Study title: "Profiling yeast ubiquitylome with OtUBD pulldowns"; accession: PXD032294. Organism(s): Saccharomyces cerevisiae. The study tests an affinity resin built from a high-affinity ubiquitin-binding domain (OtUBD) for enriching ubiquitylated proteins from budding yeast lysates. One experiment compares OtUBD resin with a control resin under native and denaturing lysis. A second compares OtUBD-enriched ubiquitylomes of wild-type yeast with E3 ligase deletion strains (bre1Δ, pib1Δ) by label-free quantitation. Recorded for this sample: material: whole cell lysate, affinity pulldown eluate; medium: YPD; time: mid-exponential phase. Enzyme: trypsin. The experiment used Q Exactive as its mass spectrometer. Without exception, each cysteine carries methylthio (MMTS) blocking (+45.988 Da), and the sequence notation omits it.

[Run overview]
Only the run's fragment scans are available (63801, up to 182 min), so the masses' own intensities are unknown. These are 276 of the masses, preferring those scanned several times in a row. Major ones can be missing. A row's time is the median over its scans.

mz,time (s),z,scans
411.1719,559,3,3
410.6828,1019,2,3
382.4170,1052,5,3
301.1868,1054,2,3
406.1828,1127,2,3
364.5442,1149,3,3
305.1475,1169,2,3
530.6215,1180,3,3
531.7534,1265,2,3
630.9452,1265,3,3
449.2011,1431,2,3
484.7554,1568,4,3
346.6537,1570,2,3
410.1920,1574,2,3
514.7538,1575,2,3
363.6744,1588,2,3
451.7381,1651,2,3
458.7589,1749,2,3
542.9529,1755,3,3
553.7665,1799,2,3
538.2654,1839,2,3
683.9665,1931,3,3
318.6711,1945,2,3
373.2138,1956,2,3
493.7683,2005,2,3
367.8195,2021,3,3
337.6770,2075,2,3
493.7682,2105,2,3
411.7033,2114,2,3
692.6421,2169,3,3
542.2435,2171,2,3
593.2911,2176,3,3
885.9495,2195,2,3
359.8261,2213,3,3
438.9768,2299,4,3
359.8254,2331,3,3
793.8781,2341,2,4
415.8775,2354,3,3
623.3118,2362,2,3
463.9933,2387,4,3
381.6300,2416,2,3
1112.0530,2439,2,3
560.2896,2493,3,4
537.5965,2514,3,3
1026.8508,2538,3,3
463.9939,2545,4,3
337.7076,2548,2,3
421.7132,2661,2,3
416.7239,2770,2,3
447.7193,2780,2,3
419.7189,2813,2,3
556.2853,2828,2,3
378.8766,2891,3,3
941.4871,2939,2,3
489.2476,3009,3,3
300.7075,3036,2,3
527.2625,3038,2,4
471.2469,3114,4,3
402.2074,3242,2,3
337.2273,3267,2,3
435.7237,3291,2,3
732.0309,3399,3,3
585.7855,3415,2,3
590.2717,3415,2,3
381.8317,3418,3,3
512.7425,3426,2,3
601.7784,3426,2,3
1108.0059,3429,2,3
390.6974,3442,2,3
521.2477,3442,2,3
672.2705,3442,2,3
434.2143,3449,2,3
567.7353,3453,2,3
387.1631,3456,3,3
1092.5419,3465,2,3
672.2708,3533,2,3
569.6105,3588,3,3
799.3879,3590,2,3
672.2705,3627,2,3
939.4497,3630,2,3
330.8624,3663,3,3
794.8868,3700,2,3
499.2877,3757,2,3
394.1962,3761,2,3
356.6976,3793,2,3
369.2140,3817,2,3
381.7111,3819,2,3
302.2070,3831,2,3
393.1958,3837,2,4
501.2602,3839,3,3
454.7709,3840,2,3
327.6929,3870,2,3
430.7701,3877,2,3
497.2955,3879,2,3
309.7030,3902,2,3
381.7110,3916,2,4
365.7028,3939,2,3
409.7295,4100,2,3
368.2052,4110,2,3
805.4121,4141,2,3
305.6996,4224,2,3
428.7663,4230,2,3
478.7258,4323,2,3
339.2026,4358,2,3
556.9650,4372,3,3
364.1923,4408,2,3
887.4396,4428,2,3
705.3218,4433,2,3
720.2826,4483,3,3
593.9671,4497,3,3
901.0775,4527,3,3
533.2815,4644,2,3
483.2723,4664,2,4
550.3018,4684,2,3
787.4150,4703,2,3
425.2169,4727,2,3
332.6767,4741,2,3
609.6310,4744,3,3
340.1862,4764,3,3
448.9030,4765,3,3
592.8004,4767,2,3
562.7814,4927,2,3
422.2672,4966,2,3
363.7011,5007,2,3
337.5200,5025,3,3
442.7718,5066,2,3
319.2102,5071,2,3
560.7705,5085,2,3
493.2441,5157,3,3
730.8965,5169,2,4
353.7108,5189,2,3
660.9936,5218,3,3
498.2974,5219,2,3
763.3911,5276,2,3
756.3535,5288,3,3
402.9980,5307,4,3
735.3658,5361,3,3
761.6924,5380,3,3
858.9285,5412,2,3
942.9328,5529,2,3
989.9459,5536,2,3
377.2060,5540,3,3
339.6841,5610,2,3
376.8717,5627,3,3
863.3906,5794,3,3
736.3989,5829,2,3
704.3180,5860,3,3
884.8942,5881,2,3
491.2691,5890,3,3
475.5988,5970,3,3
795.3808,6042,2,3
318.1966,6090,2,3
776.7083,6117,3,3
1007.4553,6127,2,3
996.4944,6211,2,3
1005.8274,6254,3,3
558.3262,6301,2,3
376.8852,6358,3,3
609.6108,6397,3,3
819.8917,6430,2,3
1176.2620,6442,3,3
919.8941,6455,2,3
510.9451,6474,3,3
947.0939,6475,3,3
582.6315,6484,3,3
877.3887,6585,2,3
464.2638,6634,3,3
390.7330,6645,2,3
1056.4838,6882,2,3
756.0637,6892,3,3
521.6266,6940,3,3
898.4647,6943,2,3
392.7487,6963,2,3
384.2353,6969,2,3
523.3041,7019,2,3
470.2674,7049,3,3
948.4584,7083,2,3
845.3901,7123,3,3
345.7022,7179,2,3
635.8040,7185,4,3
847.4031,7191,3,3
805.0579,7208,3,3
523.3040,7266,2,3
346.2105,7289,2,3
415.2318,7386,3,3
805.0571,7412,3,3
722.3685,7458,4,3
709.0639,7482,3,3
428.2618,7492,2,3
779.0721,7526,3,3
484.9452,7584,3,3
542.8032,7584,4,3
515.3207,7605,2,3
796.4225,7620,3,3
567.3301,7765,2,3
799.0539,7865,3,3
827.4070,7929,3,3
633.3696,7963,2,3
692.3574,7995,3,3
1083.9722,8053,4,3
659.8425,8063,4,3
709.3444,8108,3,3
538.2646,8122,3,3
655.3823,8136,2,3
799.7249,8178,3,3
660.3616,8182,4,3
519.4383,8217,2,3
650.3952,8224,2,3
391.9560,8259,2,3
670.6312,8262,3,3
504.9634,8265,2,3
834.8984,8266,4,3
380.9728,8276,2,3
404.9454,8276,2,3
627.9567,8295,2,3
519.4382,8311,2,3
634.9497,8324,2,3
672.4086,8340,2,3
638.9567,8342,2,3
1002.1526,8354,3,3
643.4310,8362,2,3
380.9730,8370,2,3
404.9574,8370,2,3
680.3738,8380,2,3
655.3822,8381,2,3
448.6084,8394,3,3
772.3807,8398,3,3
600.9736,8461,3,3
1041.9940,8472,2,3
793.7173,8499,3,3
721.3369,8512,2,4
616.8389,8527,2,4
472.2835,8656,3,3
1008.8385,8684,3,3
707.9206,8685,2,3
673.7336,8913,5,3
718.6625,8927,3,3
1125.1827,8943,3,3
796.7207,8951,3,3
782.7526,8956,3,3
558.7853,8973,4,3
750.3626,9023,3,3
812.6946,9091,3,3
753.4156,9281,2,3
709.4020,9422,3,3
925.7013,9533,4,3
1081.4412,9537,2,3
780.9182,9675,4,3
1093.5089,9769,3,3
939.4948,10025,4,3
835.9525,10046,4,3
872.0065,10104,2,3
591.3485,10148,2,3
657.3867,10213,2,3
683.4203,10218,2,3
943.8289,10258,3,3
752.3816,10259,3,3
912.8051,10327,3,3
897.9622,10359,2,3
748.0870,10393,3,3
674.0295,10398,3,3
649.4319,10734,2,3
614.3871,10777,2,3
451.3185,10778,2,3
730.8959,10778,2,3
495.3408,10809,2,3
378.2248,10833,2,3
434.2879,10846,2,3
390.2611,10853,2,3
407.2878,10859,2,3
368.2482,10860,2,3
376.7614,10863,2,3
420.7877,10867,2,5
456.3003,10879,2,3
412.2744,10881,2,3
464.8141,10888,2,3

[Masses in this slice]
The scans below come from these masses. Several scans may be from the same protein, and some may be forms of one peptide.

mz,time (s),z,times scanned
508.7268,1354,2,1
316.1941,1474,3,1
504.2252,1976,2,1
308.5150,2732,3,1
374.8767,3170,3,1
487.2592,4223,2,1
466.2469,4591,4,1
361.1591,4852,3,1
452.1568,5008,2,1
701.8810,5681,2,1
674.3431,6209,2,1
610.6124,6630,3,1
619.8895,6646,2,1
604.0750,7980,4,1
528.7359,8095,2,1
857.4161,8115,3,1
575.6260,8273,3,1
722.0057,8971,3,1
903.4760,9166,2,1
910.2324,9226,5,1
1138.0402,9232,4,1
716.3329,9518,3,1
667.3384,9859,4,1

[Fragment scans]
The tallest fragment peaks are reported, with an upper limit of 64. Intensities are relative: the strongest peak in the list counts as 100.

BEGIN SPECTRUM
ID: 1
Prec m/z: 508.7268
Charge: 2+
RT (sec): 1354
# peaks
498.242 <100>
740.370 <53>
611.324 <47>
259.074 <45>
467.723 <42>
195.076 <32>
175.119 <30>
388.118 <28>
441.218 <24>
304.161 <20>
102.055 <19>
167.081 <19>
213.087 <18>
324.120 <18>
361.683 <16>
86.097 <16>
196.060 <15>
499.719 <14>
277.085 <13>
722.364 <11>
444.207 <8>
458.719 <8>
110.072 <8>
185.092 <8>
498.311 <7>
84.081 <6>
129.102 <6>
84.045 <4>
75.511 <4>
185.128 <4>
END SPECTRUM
Call: EM(+15.99)ELGHER - very high
Protein: Methionine--tRNA ligase, cytoplasmic (MES1, P00958)
Ion assignments:
| m/z | ion |
|---|---|
| 84.05 | imm E-H2O |
| 86.10 | imm L/I |
| 102.06 | a1 |
| 110.07 | imm H |
| 175.12 | y1 |
| 213.09 | b2-CH4SO |
| 259.07 | b2-H2O |
| 277.09 | b2 |
| 304.16 | y2 |
| 361.68 | y6-H2O++ |
| 388.12 | b3-H2O |
| 441.22 | y3 |
| 444.21 | y7++ |
| 498.24 | y4 |
| 499.72 | prec-H2O++ |
| 611.32 | y5 |
| 722.36 | y6-H2O |
| 740.37 | y6 |

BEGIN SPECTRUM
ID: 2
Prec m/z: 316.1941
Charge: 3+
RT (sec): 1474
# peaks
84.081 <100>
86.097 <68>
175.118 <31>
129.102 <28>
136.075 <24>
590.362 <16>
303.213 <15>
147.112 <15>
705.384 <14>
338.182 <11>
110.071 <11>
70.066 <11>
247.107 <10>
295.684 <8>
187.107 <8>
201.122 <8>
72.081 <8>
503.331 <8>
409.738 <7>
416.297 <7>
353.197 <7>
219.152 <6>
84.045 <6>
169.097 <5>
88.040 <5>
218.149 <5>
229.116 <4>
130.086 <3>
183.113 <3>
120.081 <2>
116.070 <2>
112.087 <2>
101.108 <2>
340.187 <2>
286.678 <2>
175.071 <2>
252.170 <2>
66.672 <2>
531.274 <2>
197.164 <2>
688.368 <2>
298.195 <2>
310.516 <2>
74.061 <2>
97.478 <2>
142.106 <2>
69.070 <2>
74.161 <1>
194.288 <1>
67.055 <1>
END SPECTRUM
Call: KLDSSIKR - high or IKDSSIKR - very low
More than one peptide fits the precursor and some of the fragments.
Protein: Nonsense-mediated mRNA decay protein 2 (NMD2, P38798)
Ion assignments (top candidate):
| m/z | ion |
|---|---|
| 84.08 | imm K-NH3 |
| 86.10 | imm L/I |
| 88.04 | imm D |
| 101.11 | a1 |
| 112.09 | imm R-NH3 |
| 175.12 | y1 |
| 252.17 | y4++ |
| 286.68 | y5-H2O++ |
| 295.68 | y5++ |
| 303.21 | y2 |
| 310.52 | prec-NH3+++ |
| 340.19 | b3-NH3 |
| 353.20 | y6++ |
| 409.74 | y7++ |
| 416.30 | y3 |
| 503.33 | y4 |
| 531.27 | b5 |
| 590.36 | y5 |
| 688.37 | y6-NH3 |
| 705.38 | y6 |

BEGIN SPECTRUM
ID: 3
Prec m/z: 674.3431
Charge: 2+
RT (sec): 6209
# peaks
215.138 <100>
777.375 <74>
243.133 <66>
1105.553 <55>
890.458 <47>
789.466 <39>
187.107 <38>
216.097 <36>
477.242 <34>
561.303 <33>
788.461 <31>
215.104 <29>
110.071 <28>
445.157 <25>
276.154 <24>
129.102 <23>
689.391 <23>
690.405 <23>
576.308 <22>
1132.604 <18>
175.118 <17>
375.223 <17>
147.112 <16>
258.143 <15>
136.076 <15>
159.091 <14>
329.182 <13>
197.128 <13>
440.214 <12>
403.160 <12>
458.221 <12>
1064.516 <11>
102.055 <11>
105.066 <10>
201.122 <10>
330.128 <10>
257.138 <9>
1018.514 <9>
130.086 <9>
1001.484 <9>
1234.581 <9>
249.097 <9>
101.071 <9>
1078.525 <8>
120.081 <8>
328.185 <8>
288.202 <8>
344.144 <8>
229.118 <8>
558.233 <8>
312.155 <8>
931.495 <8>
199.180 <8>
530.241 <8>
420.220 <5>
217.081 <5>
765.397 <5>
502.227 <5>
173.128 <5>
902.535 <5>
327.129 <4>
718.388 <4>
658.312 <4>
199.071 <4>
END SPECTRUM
Call: LESQISEWVEK - very high
Protein: Methionine--tRNA ligase, cytoplasmic (MES1, P00958)
Ion assignments:
| m/z | ion |
|---|---|
| 101.07 | imm Q |
| 102.06 | imm E |
| 129.10 | y1-H2O |
| 130.09 | y1-NH3 |
| 147.11 | y1 |
| 159.09 | imm W |
| 173.13 | internal-IS-CO |
| 199.07 | internal-ES-H2O |
| 201.12 | internal-IS |
| 215.14 | a2 |
| 216.10 | internal-SQ |
| 217.08 | internal-ES |
| 229.12 | internal-VE |
| 243.13 | b2 |
| 258.14 | y2-H2O |
| 276.15 | y2 |
| 312.16 | b3-H2O |
| 329.18 | internal-SQI |
| 375.22 | y3 |
| 403.16 | internal-SEW |
| 440.21 | b4-H2O |
| 458.22 | b4 |
| 502.23 | internal-SEWV |
| 561.30 | y4 |
| 777.38 | y6 |
| 890.46 | y7 |
| 1001.48 | y8-NH3 |
| 1018.51 | y8 |
| 1105.55 | y9 |
| 1234.58 | y10 |

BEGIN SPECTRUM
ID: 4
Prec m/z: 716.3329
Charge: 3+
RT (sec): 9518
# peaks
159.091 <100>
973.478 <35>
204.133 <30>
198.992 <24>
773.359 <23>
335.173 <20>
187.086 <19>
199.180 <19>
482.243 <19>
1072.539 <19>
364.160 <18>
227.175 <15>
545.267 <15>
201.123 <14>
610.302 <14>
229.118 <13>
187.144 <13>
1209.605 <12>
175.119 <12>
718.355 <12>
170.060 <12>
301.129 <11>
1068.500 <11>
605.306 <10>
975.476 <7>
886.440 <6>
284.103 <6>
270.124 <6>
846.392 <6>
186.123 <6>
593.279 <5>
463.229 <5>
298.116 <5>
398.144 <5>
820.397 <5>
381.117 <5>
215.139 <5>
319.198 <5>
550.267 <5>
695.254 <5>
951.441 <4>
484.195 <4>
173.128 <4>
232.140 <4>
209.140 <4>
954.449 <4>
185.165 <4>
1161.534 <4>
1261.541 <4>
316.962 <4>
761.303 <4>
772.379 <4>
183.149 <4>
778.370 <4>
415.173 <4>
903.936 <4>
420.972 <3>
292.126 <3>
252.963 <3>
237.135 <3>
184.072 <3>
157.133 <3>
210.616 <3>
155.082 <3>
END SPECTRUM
Call: (-17.03)-QWWNNPEHVSLYQFMGK - very high
Protein: Methionine--tRNA ligase, cytoplasmic (MES1, P00958)
Ion assignments:
| m/z | ion |
|---|---|
| 159.09 | imm W |
| 173.13 | internal-SL-CO |
| 186.12 | y2-H2O |
| 201.12 | internal-SL |
| 204.13 | y2 |
| 209.14 | internal-HV-CO |
| 237.14 | internal-HV |
| 270.12 | a2 |
| 292.13 | internal-YQ |
| 298.12 | b2 |
| 301.13 | internal-WN |
| 335.17 | y3 |
| 364.16 | internal-PEH |
| 415.17 | internal-WNN |
| 463.23 | internal-PEHV |
| 482.24 | y4 |
| 484.20 | b3 |
| 593.28 | y5-NH3 |
| 605.31 | y10++ |
| 610.30 | y5 |
| 695.25 | b5-NH3 |
| 718.36 | y12++ |
| 773.36 | y6 |
| 886.44 | y7 |
| 973.48 | y8 |
| 1072.54 | y9 |
| 1209.61 | y10 |
| 1261.54 | b10 |

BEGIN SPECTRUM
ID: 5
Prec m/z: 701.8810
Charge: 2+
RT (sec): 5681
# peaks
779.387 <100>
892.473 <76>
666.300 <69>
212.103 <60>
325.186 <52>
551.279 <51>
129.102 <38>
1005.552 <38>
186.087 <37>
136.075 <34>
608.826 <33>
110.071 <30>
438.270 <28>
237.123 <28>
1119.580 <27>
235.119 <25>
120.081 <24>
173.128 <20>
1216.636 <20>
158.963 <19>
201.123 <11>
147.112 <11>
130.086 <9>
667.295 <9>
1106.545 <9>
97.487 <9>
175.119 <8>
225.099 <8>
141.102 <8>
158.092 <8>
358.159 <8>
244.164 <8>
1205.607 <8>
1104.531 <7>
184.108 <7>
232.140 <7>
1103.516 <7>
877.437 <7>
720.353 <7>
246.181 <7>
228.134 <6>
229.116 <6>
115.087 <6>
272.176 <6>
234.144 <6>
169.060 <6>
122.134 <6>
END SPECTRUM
Call: VSPNLLIDSSTTR - very high
Protein: E3 ubiquitin-protein ligase linker protein MMS1 (MMS1, Q06211)
Ion assignments:
| m/z | ion |
|---|---|
| 158.09 | y1-NH3 |
| 175.12 | y1 |
| 184.11 | internal-PN-CO |
| 201.12 | internal-ID-CO |
| 212.10 | internal-PN |
| 228.13 | internal-NL |
| 229.12 | internal-ID |
| 325.19 | internal-PNL |
| 438.27 | internal-PNLL |
| 551.28 | y5 |
| 608.83 | y11++ |
| 666.30 | y6 |
| 779.39 | y7 |
| 892.47 | y8 |
| 1005.55 | y9 |
| 1119.58 | y10 |
| 1216.64 | y11 |

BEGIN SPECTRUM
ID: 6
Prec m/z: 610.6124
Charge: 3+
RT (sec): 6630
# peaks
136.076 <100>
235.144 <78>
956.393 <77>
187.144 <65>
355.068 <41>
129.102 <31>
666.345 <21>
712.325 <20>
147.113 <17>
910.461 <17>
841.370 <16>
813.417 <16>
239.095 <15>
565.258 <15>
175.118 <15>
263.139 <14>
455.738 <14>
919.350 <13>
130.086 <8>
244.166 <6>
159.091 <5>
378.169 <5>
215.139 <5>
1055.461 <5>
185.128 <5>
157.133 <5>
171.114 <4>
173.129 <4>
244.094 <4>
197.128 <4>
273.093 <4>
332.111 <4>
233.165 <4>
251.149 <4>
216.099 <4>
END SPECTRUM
Call: DKTNETDDPFENYLK picked at isotope +1 - high
Protein: Vacuolar protein sorting-associated protein 52 (VPS52, P39904)
Ion assignments:
| m/z | ion |
|---|---|
| 129.10 | y1-H2O |
| 130.09 | y1-NH3 |
| 136.08 | imm Y |
| 147.11 | y1 |
| 332.11 | internal-TDD |
| 455.74 | y7++ |
| 666.35 | y5 |
| 813.42 | y6 |
| 910.46 | y7 |
| 919.35 | b8 |

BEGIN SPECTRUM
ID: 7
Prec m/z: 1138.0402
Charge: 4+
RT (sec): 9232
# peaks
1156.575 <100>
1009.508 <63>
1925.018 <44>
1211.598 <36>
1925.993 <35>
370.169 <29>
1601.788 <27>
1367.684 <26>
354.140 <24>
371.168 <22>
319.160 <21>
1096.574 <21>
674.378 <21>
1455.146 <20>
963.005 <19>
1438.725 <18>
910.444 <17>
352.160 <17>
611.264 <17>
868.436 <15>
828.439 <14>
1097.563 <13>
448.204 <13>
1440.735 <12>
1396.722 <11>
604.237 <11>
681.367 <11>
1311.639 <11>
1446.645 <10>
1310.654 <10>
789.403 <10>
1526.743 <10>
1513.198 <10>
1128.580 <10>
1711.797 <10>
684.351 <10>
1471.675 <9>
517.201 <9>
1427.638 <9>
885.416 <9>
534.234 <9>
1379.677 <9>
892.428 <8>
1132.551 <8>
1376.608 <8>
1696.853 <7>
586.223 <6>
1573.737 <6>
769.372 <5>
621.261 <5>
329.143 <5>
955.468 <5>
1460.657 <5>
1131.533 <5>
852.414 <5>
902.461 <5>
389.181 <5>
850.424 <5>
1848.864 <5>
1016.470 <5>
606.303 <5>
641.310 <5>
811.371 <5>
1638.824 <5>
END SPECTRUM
Call: DNVPFHTVVFPGSQLGTEENWTMLHHLNTTEYLQYEN(+0.98)GK picked at isotope +2 - high
Protein: Methionine--tRNA ligase, cytoplasmic (MES1, P00958)
Ion assignments:
| m/z | ion |
|---|---|
| 319.16 | y3 |
| 329.14 | b3 |
| 370.17 | y6++ |
| 389.18 | internal-FPGS |
| 448.20 | y4 |
| 611.26 | y5 |
| 681.37 | internal-PFHTVV |
| 811.37 | b7 |
| 852.41 | y7 |
| 892.43 | b8-H2O |
| 910.44 | b8 |
| 1009.51 | b9 |
| 1128.58 | a10 |
| 1156.58 | b10 |
| 1310.65 | b12 |
| 1379.68 | b13-H2O |
| 1446.65 | y24-NH3++ |
| 1455.15 | y24++ |
| 1460.66 | y12 |
| 1573.74 | y13 |
| 1638.82 | b15 |

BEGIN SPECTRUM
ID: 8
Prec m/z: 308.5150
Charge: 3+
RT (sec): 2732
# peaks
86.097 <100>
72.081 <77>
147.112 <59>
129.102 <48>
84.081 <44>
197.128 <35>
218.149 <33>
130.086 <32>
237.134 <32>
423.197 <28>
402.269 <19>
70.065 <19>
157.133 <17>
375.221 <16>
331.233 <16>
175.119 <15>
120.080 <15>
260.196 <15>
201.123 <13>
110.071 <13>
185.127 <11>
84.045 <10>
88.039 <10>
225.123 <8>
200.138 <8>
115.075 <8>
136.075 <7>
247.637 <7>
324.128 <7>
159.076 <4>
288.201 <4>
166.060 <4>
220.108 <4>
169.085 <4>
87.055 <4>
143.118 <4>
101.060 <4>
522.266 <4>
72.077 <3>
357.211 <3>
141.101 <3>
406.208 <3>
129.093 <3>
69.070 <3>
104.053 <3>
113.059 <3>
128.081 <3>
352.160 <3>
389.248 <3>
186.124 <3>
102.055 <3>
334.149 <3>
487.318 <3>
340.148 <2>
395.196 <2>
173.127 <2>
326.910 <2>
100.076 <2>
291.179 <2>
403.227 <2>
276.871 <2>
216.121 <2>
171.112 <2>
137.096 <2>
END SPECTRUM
Call: VHN(+0.98)AVALAK - very high
Protein: Methionine--tRNA ligase, cytoplasmic (MES1, P00958)
Ion assignments:
| m/z | ion |
|---|---|
| 72.08 | imm V |
| 84.08 | imm K-NH3 |
| 86.10 | imm L/I |
| 110.07 | imm H |
| 129.10 | y1-H2O |
| 130.09 | y1-NH3 |
| 143.12 | internal-AV-CO |
| 147.11 | y1 |
| 157.13 | internal-AL-CO |
| 171.11 | internal-AV |
| 185.13 | internal-AL |
| 200.14 | y2-H2O |
| 201.12 | y2-NH3 |
| 218.15 | y2 |
| 237.13 | b2 |
| 324.13 | internal-HN(+0.98)A |
| 331.23 | y3 |
| 334.15 | b3-H2O |
| 352.16 | b3 |
| 402.27 | y4 |
| 423.20 | b4 |
| 522.27 | b5 |

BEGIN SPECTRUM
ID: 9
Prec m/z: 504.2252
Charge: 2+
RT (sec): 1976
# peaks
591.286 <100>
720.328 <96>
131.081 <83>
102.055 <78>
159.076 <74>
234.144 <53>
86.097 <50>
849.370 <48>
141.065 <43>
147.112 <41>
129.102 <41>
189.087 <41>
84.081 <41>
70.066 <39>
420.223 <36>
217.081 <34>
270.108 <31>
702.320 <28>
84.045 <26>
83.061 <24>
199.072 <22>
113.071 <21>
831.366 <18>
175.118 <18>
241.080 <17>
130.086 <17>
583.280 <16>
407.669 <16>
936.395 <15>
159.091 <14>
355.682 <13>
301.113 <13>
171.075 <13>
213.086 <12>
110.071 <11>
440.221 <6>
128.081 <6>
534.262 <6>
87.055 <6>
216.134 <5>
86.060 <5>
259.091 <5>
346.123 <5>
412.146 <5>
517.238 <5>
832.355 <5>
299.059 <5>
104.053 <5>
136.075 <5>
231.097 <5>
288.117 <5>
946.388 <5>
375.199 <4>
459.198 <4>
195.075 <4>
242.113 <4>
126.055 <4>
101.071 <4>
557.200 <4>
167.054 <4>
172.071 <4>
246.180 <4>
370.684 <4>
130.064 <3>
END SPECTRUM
Call: ASEEGNWSK - very high
Protein: Methionine--tRNA ligase, cytoplasmic (MES1, P00958)
Ion assignments:
| m/z | ion |
|---|---|
| 84.05 | imm E-H2O |
| 84.08 | imm K-NH3 |
| 87.06 | imm N |
| 102.06 | imm E |
| 129.10 | y1-H2O |
| 130.09 | y1-NH3 |
| 131.08 | a2 |
| 141.07 | b2-H2O |
| 147.11 | y1 |
| 159.08 | b2 |
| 159.09 | imm W |
| 172.07 | internal-GN |
| 189.09 | internal-SE-CO |
| 199.07 | internal-SE-H2O |
| 216.13 | y2-H2O |
| 217.08 | internal-SE |
| 231.10 | internal-EE-CO |
| 234.14 | y2 |
| 241.08 | internal-EE-H2O |
| 259.09 | internal-EE |
| 270.11 | b3-H2O |
| 288.12 | b3 |
| 301.11 | internal-EGN |
| 346.12 | internal-SEE |
| 420.22 | y3 |
| 517.24 | y4-NH3 |
| 534.26 | y4 |
| 591.29 | y5 |
| 702.32 | y6-H2O |
| 720.33 | y6 |
| 831.37 | y7-H2O |
| 849.37 | y7 |
| 936.40 | y8 |

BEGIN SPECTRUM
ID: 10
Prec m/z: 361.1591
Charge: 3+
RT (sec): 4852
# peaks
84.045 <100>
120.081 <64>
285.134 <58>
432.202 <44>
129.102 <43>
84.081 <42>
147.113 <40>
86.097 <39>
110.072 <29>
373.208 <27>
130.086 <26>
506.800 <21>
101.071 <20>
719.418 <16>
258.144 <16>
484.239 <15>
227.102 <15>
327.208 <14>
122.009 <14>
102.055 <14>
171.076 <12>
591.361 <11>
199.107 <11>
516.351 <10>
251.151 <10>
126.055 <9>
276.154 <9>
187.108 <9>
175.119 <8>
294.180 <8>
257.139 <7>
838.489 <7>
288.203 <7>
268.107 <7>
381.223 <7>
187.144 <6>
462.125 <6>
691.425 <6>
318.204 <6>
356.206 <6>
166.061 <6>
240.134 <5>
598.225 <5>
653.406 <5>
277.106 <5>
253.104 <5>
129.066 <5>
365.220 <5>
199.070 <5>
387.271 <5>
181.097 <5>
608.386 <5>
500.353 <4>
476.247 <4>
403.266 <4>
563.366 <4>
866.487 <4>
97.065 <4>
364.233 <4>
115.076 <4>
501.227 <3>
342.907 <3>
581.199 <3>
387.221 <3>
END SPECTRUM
Call: FHFCQPEK - very high
Protein: Transmembrane 9 superfamily member 1 (EMP70, P32802)
Ion assignments:
| m/z | ion |
|---|---|
| 84.05 | imm E-H2O |
| 84.08 | imm K-NH3 |
| 101.07 | imm Q |
| 102.06 | imm E |
| 110.07 | imm H |
| 120.08 | imm F |
| 129.10 | y1-H2O |
| 130.09 | y1-NH3 |
| 147.11 | y1 |
| 187.11 | y3++ |
| 257.14 | a2 |
| 258.14 | y2-H2O |
| 276.15 | y2 |
| 285.13 | b2 |
| 373.21 | y3 |
| 432.20 | b3 |
| 484.24 | y4-NH3 |
| 581.20 | b4 |

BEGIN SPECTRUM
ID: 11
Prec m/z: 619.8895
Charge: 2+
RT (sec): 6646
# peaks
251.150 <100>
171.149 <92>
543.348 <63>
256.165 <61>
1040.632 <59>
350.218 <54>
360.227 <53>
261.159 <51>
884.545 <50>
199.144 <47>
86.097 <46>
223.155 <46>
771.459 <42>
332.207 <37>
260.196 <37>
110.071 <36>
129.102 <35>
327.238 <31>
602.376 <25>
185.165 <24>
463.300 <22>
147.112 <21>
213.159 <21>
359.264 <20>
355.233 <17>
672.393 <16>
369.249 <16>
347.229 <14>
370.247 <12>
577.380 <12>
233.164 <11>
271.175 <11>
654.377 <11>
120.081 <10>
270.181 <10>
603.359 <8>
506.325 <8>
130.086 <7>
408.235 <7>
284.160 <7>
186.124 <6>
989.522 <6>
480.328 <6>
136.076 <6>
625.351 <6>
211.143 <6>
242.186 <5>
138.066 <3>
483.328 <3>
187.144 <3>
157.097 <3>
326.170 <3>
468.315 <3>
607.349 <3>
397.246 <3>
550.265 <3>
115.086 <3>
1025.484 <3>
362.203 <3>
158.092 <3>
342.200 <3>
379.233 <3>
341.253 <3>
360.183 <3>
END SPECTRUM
Call: VVGVIVEPVSIK - very high
Protein: Transmembrane 9 superfamily member 1 (EMP70, P32802)
Ion assignments:
| m/z | ion |
|---|---|
| 86.10 | imm L/I |
| 129.10 | y1-H2O |
| 130.09 | y1-NH3 |
| 147.11 | y1 |
| 157.10 | internal-VG |
| 171.15 | a2 |
| 185.17 | internal-VI-CO |
| 199.14 | b2 |
| 213.16 | internal-VI |
| 242.19 | y2-H2O |
| 256.17 | b3 |
| 260.20 | y2 |
| 270.18 | internal-GVI |
| 284.16 | internal-PVS |
| 326.17 | internal-VEP |
| 327.24 | a4 |
| 342.20 | internal-IVE |
| 347.23 | y3 |
| 355.23 | b4 |
| 369.25 | internal-VGVI |
| 397.25 | internal-PVSI |
| 468.32 | b5 |
| 543.35 | y5 |
| 654.38 | y6-H2O |
| 672.39 | y6 |
| 771.46 | y7 |
| 884.55 | y8 |
| 1040.63 | y10 |

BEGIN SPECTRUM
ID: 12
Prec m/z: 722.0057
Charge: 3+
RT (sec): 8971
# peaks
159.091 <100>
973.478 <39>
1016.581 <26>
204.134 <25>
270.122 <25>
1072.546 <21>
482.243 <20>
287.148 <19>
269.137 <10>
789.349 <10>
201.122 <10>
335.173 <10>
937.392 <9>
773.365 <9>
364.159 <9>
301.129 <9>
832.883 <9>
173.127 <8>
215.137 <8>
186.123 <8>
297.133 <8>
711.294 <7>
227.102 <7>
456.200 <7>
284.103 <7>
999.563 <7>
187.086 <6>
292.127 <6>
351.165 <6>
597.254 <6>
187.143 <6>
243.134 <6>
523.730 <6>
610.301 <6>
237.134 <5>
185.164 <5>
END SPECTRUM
Against scan 4, the neutral mass is about 17.02 Da heavier. Recurring here: scan 4's y2, y3, y4, y5, y6, y8 and y9.
Call: QWWNNPEHVSLYQFMGK - high
Protein: Methionine--tRNA ligase, cytoplasmic (MES1, P00958)
Ion assignments:
| m/z | ion |
|---|---|
| 159.09 | imm W |
| 173.13 | internal-SL-CO |
| 186.12 | y2-H2O |
| 201.12 | internal-SL |
| 204.13 | y2 |
| 227.10 | internal-PE |
| 237.13 | internal-HV |
| 287.15 | a2 |
| 292.13 | internal-YQ |
| 297.13 | b2-H2O |
| 301.13 | internal-WN |
| 335.17 | y3 |
| 364.16 | internal-PEH |
| 482.24 | y4 |
| 597.25 | b4-H2O |
| 610.30 | y5 |
| 711.29 | b5-H2O |
| 773.37 | y6 |
| 832.88 | b13-H2O++ |
| 937.39 | b7-H2O |
| 973.48 | y8 |
| 1072.55 | y9 |

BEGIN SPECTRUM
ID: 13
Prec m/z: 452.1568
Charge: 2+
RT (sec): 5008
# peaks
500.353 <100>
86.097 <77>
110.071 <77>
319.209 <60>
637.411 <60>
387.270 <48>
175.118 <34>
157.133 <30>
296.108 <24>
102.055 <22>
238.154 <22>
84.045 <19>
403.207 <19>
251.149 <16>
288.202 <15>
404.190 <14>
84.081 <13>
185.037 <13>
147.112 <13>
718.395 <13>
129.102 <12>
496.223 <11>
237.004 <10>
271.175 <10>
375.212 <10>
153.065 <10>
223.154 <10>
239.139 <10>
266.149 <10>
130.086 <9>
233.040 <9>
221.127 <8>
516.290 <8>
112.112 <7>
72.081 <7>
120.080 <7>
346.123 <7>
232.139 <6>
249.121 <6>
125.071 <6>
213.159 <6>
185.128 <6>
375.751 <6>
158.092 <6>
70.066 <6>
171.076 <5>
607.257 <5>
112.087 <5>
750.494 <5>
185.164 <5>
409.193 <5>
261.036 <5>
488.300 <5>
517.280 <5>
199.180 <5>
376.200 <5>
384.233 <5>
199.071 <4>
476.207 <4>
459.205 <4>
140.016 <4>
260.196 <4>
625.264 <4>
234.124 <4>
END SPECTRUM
Call: ECESLCK - very high
Protein: Transmembrane 9 superfamily member 1 (EMP70, P32802)
Ion assignments:
| m/z | ion |
|---|---|
| 84.05 | imm E-H2O |
| 84.08 | imm K-NH3 |
| 86.10 | imm L/I |
| 102.06 | a1 |
| 129.10 | y1-H2O |
| 130.09 | y1-NH3 |
| 147.11 | y1 |
| 261.04 | b2-H2O |
| 296.11 | y2 |
| 409.19 | y3 |
| 496.22 | y4 |
| 607.26 | y5-H2O |
| 625.26 | y5 |

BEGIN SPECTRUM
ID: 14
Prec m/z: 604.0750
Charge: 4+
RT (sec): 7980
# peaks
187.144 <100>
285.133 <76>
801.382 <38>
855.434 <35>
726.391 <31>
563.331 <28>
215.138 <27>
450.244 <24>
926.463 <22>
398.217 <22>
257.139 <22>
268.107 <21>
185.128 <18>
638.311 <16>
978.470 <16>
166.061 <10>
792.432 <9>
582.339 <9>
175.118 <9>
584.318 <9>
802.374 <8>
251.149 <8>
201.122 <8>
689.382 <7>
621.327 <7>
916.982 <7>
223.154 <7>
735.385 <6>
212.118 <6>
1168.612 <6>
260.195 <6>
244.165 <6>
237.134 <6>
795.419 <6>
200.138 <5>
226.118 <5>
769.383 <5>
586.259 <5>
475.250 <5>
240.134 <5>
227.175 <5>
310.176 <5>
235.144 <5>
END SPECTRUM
Call: FHLAILEGHNINKAEYLFQR - very high
Protein: Methionine--tRNA ligase, cytoplasmic (MES1, P00958)
Ion assignments:
| m/z | ion |
|---|---|
| 175.12 | y1 |
| 185.13 | internal-LA |
| 200.14 | internal-KA |
| 223.15 | internal-HL-CO |
| 227.18 | internal-IL |
| 251.15 | internal-HL |
| 257.14 | a2 |
| 285.13 | b2 |
| 398.22 | b3 |
| 450.24 | y3 |
| 563.33 | y4 |
| 582.34 | b5 |
| 726.39 | y5 |
| 795.42 | y13++ |
| 855.43 | y6 |
| 916.98 | b16-H2O++ |
| 926.46 | y7 |
| 1168.61 | y9 |

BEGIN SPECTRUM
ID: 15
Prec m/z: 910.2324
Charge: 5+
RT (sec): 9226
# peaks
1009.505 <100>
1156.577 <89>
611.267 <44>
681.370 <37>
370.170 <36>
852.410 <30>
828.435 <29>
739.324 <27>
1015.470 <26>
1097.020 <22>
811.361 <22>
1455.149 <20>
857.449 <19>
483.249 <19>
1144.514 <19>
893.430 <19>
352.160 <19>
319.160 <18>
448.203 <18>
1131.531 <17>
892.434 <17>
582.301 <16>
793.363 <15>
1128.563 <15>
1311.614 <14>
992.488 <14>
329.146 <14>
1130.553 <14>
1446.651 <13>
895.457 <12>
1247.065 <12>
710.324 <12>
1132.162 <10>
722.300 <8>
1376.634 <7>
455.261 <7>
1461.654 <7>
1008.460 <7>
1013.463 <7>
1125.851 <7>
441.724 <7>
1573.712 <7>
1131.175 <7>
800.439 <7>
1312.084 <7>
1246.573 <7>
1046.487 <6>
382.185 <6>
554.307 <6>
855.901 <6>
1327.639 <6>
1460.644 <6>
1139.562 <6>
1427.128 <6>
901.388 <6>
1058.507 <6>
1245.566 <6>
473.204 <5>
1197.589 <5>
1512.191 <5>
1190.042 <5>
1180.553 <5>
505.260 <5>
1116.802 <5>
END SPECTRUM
Call: DNVPFHTVVFPGSQLGTEENWTMLHHLNTTEYLQYEN(+0.98)GK - high
Protein: Methionine--tRNA ligase, cytoplasmic (MES1, P00958)
Ion assignments:
| m/z | ion |
|---|---|
| 319.16 | y3 |
| 329.15 | b3 |
| 370.17 | y6++ |
| 382.19 | internal-PFH |
| 448.20 | y4 |
| 505.26 | b9++ |
| 582.30 | internal-PFHTV |
| 611.27 | y5 |
| 681.37 | internal-PFHTVV |
| 710.32 | b6 |
| 722.30 | y6-NH3 |
| 739.32 | y6 |
| 793.36 | b7-H2O |
| 811.36 | b7 |
| 852.41 | y7 |
| 855.90 | y14++ |
| 892.43 | b8-H2O |
| 893.43 | b8-NH3 |
| 992.49 | b9-NH3 |
| 1009.51 | b9 |
| 1015.47 | y8 |
| 1046.49 | y17++ |
| 1097.02 | y18++ |
| 1131.18 | y29+++ |
| 1139.56 | b10-NH3 |
| 1144.51 | y9 |
| 1156.58 | b10 |
| 1190.04 | y19++ |
| 1245.57 | y10 |
| 1246.57 | y10 13C |
| 1247.07 | y20++ |
| 1311.61 | y21++ |
| 1446.65 | y24-NH3++ |
| 1455.15 | y24++ |
| 1460.64 | y12 |
| 1461.65 | y12 13C |
| 1573.71 | y13 |

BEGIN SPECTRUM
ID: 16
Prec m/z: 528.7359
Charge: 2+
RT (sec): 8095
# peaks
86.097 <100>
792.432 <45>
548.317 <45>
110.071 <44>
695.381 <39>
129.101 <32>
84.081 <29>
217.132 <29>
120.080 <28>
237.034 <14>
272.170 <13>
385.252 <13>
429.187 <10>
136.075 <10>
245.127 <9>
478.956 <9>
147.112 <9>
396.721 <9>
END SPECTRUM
Call: DCPFYIPR - very high
Protein: tRNA (uracil-O(2)-)-methyltransferase (TRM44, Q02648)
Ion assignments:
| m/z | ion |
|---|---|
| 86.10 | imm L/I |
| 120.08 | imm F |
| 136.08 | imm Y |
| 217.13 | internal-PF-CO |
| 237.03 | a2 |
| 245.13 | internal-PF |
| 272.17 | y2 |
| 385.25 | y3 |
| 396.72 | y6++ |
| 548.32 | y4 |
| 695.38 | y5 |
| 792.43 | y6 |

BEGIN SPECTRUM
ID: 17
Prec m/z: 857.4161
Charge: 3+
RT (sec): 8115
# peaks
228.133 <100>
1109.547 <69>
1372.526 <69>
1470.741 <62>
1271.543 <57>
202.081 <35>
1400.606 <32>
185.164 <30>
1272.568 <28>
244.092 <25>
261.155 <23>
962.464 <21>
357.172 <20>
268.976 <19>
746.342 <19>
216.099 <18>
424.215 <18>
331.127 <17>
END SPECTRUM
Call: INESWQDNITFIADKEEIYNK - high
Protein: Vacuolar protein sorting-associated protein 52 (VPS52, P39904)
Ion assignments:
| m/z | ion |
|---|---|
| 216.10 | internal-NE-CO |
| 228.13 | b2 |
| 244.09 | internal-NE |
| 261.16 | y2 |
| 357.17 | b3 |
| 424.22 | y3 |
| 962.46 | y16-NH3++ |
| 1109.55 | y9 |
| 1470.74 | y12 |

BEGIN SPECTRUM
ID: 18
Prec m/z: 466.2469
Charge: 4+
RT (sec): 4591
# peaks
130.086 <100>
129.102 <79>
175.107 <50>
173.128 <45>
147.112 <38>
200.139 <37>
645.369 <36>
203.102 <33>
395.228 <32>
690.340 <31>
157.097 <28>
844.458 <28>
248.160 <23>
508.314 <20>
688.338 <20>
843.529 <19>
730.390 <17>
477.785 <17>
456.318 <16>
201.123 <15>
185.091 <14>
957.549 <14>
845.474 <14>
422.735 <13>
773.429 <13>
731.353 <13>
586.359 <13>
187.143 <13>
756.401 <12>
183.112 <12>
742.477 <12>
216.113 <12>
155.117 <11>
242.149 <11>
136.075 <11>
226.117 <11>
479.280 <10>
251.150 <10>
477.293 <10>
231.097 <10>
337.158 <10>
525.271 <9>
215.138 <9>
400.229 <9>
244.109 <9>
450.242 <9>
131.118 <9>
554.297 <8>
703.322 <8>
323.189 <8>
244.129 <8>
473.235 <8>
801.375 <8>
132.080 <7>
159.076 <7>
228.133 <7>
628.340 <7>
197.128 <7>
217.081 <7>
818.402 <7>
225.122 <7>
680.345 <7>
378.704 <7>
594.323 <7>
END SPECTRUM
Call: TTTDKQTEIAQHIFTK - very high
Protein: Methionine--tRNA ligase, cytoplasmic (MES1, P00958)
Ion assignments:
| m/z | ion |
|---|---|
| 129.10 | y1-H2O |
| 130.09 | y1-NH3 |
| 147.11 | y1 |
| 175.11 | a2 |
| 185.09 | b2-H2O |
| 203.10 | b2 |
| 217.08 | internal-TD |
| 231.10 | internal-TE |
| 244.13 | internal-DK |
| 248.16 | y2 |
| 251.15 | internal-HI |
| 323.19 | y5++ |
| 337.16 | internal-AQH |
| 378.70 | y6-NH3++ |
| 395.23 | y3 |
| 422.74 | y7++ |
| 450.24 | internal-IAQH |
| 473.24 | internal-TDKQ |
| 479.28 | y8++ |
| 508.31 | y4 |
| 594.32 | y10++ |
| 628.34 | y5-NH3 |
| 645.37 | y5 |
| 756.40 | y6-NH3 |
| 773.43 | y6 |
| 844.46 | y7 |
| 957.55 | y8 |

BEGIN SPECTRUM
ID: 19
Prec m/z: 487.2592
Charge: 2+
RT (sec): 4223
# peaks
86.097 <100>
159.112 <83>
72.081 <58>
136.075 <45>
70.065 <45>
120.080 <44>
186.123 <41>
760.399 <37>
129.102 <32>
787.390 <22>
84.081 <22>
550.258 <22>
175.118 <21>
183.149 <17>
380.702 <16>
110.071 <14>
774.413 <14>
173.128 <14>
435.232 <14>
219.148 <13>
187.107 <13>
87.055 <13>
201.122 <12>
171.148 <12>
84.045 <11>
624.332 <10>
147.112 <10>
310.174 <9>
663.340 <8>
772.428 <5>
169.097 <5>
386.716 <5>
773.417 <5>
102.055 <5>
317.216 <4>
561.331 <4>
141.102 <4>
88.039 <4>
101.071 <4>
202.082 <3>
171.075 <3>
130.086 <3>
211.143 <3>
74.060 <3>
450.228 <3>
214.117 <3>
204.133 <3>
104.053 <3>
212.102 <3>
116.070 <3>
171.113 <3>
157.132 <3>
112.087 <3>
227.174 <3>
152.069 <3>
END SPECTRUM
Call: NVPIDYPR - very high
Protein: Protein BCH2 (BCH2, P36122)
Ion assignments:
| m/z | ion |
|---|---|
| 70.07 | imm P |
| 72.08 | imm V |
| 86.10 | imm L/I |
| 87.06 | a1 |
| 88.04 | imm D |
| 112.09 | imm R-NH3 |
| 136.08 | imm Y |
| 175.12 | y1 |
| 183.15 | internal-PI-CO |
| 186.12 | a2 |
| 211.14 | internal-PI |
| 214.12 | b2 |
| 380.70 | y6++ |
| 435.23 | y3 |
| 550.26 | y4 |
| 663.34 | y5 |
| 760.40 | y6 |

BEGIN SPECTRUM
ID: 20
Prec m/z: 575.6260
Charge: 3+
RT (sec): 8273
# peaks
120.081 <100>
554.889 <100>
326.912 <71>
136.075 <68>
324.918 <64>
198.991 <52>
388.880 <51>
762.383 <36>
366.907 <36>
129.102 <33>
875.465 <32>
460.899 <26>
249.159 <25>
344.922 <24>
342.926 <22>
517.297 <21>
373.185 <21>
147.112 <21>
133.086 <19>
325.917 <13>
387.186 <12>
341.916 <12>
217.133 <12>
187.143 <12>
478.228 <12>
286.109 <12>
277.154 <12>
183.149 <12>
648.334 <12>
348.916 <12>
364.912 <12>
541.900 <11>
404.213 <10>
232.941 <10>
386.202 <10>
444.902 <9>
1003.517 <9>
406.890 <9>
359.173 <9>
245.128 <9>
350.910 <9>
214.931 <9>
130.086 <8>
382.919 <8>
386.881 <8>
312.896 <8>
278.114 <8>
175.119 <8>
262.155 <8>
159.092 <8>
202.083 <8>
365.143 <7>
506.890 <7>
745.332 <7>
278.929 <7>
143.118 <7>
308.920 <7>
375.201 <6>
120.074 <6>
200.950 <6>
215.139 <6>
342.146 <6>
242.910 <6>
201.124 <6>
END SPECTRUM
Call: IYNSPFQLNMLQEK - very high
Protein: Transmembrane 9 superfamily member 1 (EMP70, P32802)
Ion assignments:
| m/z | ion |
|---|---|
| 120.08 | imm F |
| 129.10 | y1-H2O |
| 130.09 | y1-NH3 |
| 136.08 | imm Y |
| 147.11 | y1 |
| 249.16 | a2 |
| 277.15 | b2 |
| 359.17 | internal-LNM |
| 365.14 | internal-YNS |
| 373.19 | b3-H2O |
| 386.20 | y3-H2O |
| 387.19 | y3-NH3 |
| 404.21 | y3 |
| 478.23 | b4 |
| 517.30 | y4 |
| 648.33 | y5 |
| 762.38 | y6 |
| 875.47 | y7 |
| 1003.52 | y8 |

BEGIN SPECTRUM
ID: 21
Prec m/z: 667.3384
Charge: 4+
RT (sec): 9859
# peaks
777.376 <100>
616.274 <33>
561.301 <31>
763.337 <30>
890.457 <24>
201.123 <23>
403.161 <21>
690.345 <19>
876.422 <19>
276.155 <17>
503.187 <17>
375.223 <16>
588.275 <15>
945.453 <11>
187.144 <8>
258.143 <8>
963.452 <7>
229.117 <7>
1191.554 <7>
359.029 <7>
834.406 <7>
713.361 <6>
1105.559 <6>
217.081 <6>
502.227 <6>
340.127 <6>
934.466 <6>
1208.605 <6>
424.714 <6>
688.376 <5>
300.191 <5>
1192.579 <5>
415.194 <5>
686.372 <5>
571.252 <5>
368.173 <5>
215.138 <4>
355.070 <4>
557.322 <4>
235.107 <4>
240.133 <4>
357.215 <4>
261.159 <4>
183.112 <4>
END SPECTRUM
Relative to scan 3, the neutral mass is about 1318.65 Da heavier. Shared peaks include that scan's y2, y3, y4, y6, y7 and y9.
Call: YSDHIFLSLDKLESQISEWVEK - very high
Protein: Methionine--tRNA ligase, cytoplasmic (MES1, P00958)
Ion assignments:
| m/z | ion |
|---|---|
| 183.11 | internal-LS-H2O |
| 201.12 | internal-LS |
| 217.08 | internal-ES |
| 229.12 | internal-LD |
| 258.14 | y2-H2O |
| 261.16 | internal-IF |
| 276.16 | y2 |
| 340.13 | internal-SDH |
| 357.22 | y3-H2O |
| 375.22 | y3 |
| 403.16 | internal-SEW |
| 415.19 | internal-EWV |
| 502.23 | internal-SEWV |
| 503.19 | b4 |
| 561.30 | y4 |
| 588.28 | a5 |
| 616.27 | b5 |
| 690.35 | y5 |
| 763.34 | b6 |
| 777.38 | y6 |
| 876.42 | b7 |
| 890.46 | y7 |
| 945.45 | b8-H2O |
| 963.45 | b8 |
| 1105.56 | y9 |
| 1191.55 | b10 |
| 1208.61 | y20++ |

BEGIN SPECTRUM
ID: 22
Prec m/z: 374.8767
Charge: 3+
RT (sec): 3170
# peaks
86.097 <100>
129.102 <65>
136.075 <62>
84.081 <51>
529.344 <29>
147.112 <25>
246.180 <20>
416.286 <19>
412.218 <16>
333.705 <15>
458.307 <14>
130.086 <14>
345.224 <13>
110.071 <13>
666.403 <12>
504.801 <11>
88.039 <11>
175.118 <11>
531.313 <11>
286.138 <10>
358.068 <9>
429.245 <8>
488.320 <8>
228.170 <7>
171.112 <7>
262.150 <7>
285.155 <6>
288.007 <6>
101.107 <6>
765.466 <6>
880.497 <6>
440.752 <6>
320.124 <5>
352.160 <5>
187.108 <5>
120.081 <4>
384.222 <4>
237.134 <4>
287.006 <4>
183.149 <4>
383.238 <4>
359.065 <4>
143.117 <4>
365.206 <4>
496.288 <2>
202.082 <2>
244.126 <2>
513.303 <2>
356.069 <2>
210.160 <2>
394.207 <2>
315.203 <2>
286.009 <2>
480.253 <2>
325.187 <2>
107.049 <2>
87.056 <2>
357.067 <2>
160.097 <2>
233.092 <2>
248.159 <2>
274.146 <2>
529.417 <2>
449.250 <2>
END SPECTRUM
Call: KVSNYDGLVK - very high
Protein: Methionine--tRNA ligase, cytoplasmic (MES1, P00958)
Ion assignments:
| m/z | ion |
|---|---|
| 84.08 | imm K-NH3 |
| 86.10 | imm L/I |
| 87.06 | imm N |
| 88.04 | imm D |
| 101.11 | a1 |
| 129.10 | y1-H2O |
| 130.09 | y1-NH3 |
| 136.08 | imm Y |
| 143.12 | internal-GL-CO |
| 147.11 | y1 |
| 171.11 | internal-GL |
| 187.11 | internal-VS |
| 202.08 | internal-SN |
| 210.16 | b2-H2O |
| 228.17 | b2 |
| 246.18 | y2 |
| 286.14 | internal-DGL |
| 315.20 | b3 |
| 412.22 | b4-NH3 |
| 416.29 | y4 |
| 429.25 | b4 |
| 513.30 | y5-H2O |
| 531.31 | y5 |
Likely interfering peptide: IKDVHAIGIR (3+, m/z 374.56): y1 175.12, y3 345.22, y4 458.31, y5 529.34, y6 666.40, y7 765.47, y8 880.50

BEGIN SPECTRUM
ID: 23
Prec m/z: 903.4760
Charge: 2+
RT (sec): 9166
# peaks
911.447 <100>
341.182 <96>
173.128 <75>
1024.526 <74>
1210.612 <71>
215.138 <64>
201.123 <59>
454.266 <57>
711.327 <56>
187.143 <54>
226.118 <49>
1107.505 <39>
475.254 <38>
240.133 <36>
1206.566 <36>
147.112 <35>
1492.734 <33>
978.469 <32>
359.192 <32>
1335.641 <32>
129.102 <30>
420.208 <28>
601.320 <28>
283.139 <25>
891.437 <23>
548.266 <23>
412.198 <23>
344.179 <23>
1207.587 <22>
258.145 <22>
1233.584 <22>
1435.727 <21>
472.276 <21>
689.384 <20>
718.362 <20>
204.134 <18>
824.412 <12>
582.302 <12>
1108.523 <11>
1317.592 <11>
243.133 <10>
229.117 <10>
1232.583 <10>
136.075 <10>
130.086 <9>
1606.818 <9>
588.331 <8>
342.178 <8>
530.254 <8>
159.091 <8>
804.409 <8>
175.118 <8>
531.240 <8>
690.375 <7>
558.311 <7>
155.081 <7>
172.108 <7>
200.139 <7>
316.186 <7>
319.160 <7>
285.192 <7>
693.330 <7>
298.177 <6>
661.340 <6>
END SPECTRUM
Call: SILGPQWLSLYQTDGK - very high
Protein: tRNA (uracil-O(2)-)-methyltransferase (TRM44, Q02648)
Ion assignments:
| m/z | ion |
|---|---|
| 129.10 | y1-H2O |
| 130.09 | y1-NH3 |
| 136.08 | imm Y |
| 147.11 | y1 |
| 155.08 | internal-GP |
| 159.09 | imm W |
| 173.13 | a2 |
| 201.12 | b2 |
| 204.13 | y2 |
| 226.12 | internal-PQ |
| 283.14 | internal-GPQ |
| 319.16 | y3 |
| 412.20 | internal-PQW |
| 420.21 | y4 |
| 530.25 | y5-H2O |
| 531.24 | y5-NH3 |
| 548.27 | y5 |
| 711.33 | y6 |
| 718.36 | y12++ |
| 824.41 | y7 |
| 911.45 | y8 |
| 1024.53 | y9 |
| 1210.61 | y10 |
| 1435.73 | y12 |
| 1492.73 | y13 |

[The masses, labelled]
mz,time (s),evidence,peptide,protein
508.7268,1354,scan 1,EM(+15.99)ELGHER,MES1
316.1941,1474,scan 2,KLDSSIKR,NMD2
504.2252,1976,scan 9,ASEEGNWSK,MES1
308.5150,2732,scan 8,VHN(+0.98)AVALAK,MES1
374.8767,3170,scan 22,KVSNYDGLVK,MES1
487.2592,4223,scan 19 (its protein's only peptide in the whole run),NVPIDYPR,BCH2 (rests on one peptide)
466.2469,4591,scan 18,TTTDKQTEIAQHIFTK,MES1
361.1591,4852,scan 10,FHFCQPEK,EMP70
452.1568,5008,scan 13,ECESLCK,EMP70
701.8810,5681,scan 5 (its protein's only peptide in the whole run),VSPNLLIDSSTTR,MMS1 (rests on one peptide)
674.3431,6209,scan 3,LESQISEWVEK,MES1
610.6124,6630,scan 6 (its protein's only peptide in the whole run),DKTNETDDPFENYLK picked at isotope +1,VPS52 (rests on one peptide)
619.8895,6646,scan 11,VVGVIVEPVSIK,EMP70
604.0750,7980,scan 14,FHLAILEGHNINKAEYLFQR,MES1
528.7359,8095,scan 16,DCPFYIPR,TRM44
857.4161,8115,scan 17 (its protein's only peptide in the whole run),INESWQDNITFIADKEEIYNK,VPS52 (rests on one peptide)
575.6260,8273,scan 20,IYNSPFQLNMLQEK,EMP70
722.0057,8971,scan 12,QWWNNPEHVSLYQFMGK,MES1
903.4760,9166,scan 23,SILGPQWLSLYQTDGK,TRM44
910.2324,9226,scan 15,DNVPFHTVVFPGSQLGTEENWTMLHHLNTTEYLQYEN(+0.98)GK,MES1
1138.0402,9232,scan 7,DNVPFHTVVFPGSQLGTEENWTMLHHLNTTEYLQYEN(+0.98)GK picked at isotope +2,MES1
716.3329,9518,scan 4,(-17.03)-QWWNNPEHVSLYQFMGK,MES1
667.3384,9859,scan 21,YSDHIFLSLDKLESQISEWVEK,MES1

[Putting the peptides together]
- Scans 1, 3, 4, 7, 8, 9, 12, 14, 15, 18, 21 and 22: 10 peptides of Methionine--tRNA ligase, cytoplasmic (MES1, P00958). These scans cover residues 150-158, 289-304, 378-408, 470-525, 608-617, 629-636 and 714-733 of its 751 residues.
- Scans 6 and 17: 2 peptides of Vacuolar protein sorting-associated protein 52 (VPS52, P39904). These scans cover residues 24-38 and 141-161 of its 641 residues.
- Scans 10, 11, 13 and 20: 4 peptides of Transmembrane 9 superfamily member 1 (EMP70, P32802). These scans cover residues 80-87, 104-124 and 238-249 of its 667 residues.
- Scans 16 and 23: 2 peptides of tRNA (uracil-O(2)-)-methyltransferase (TRM44, Q02648). These scans cover residues 29-44 and 185-192 of its 567 residues.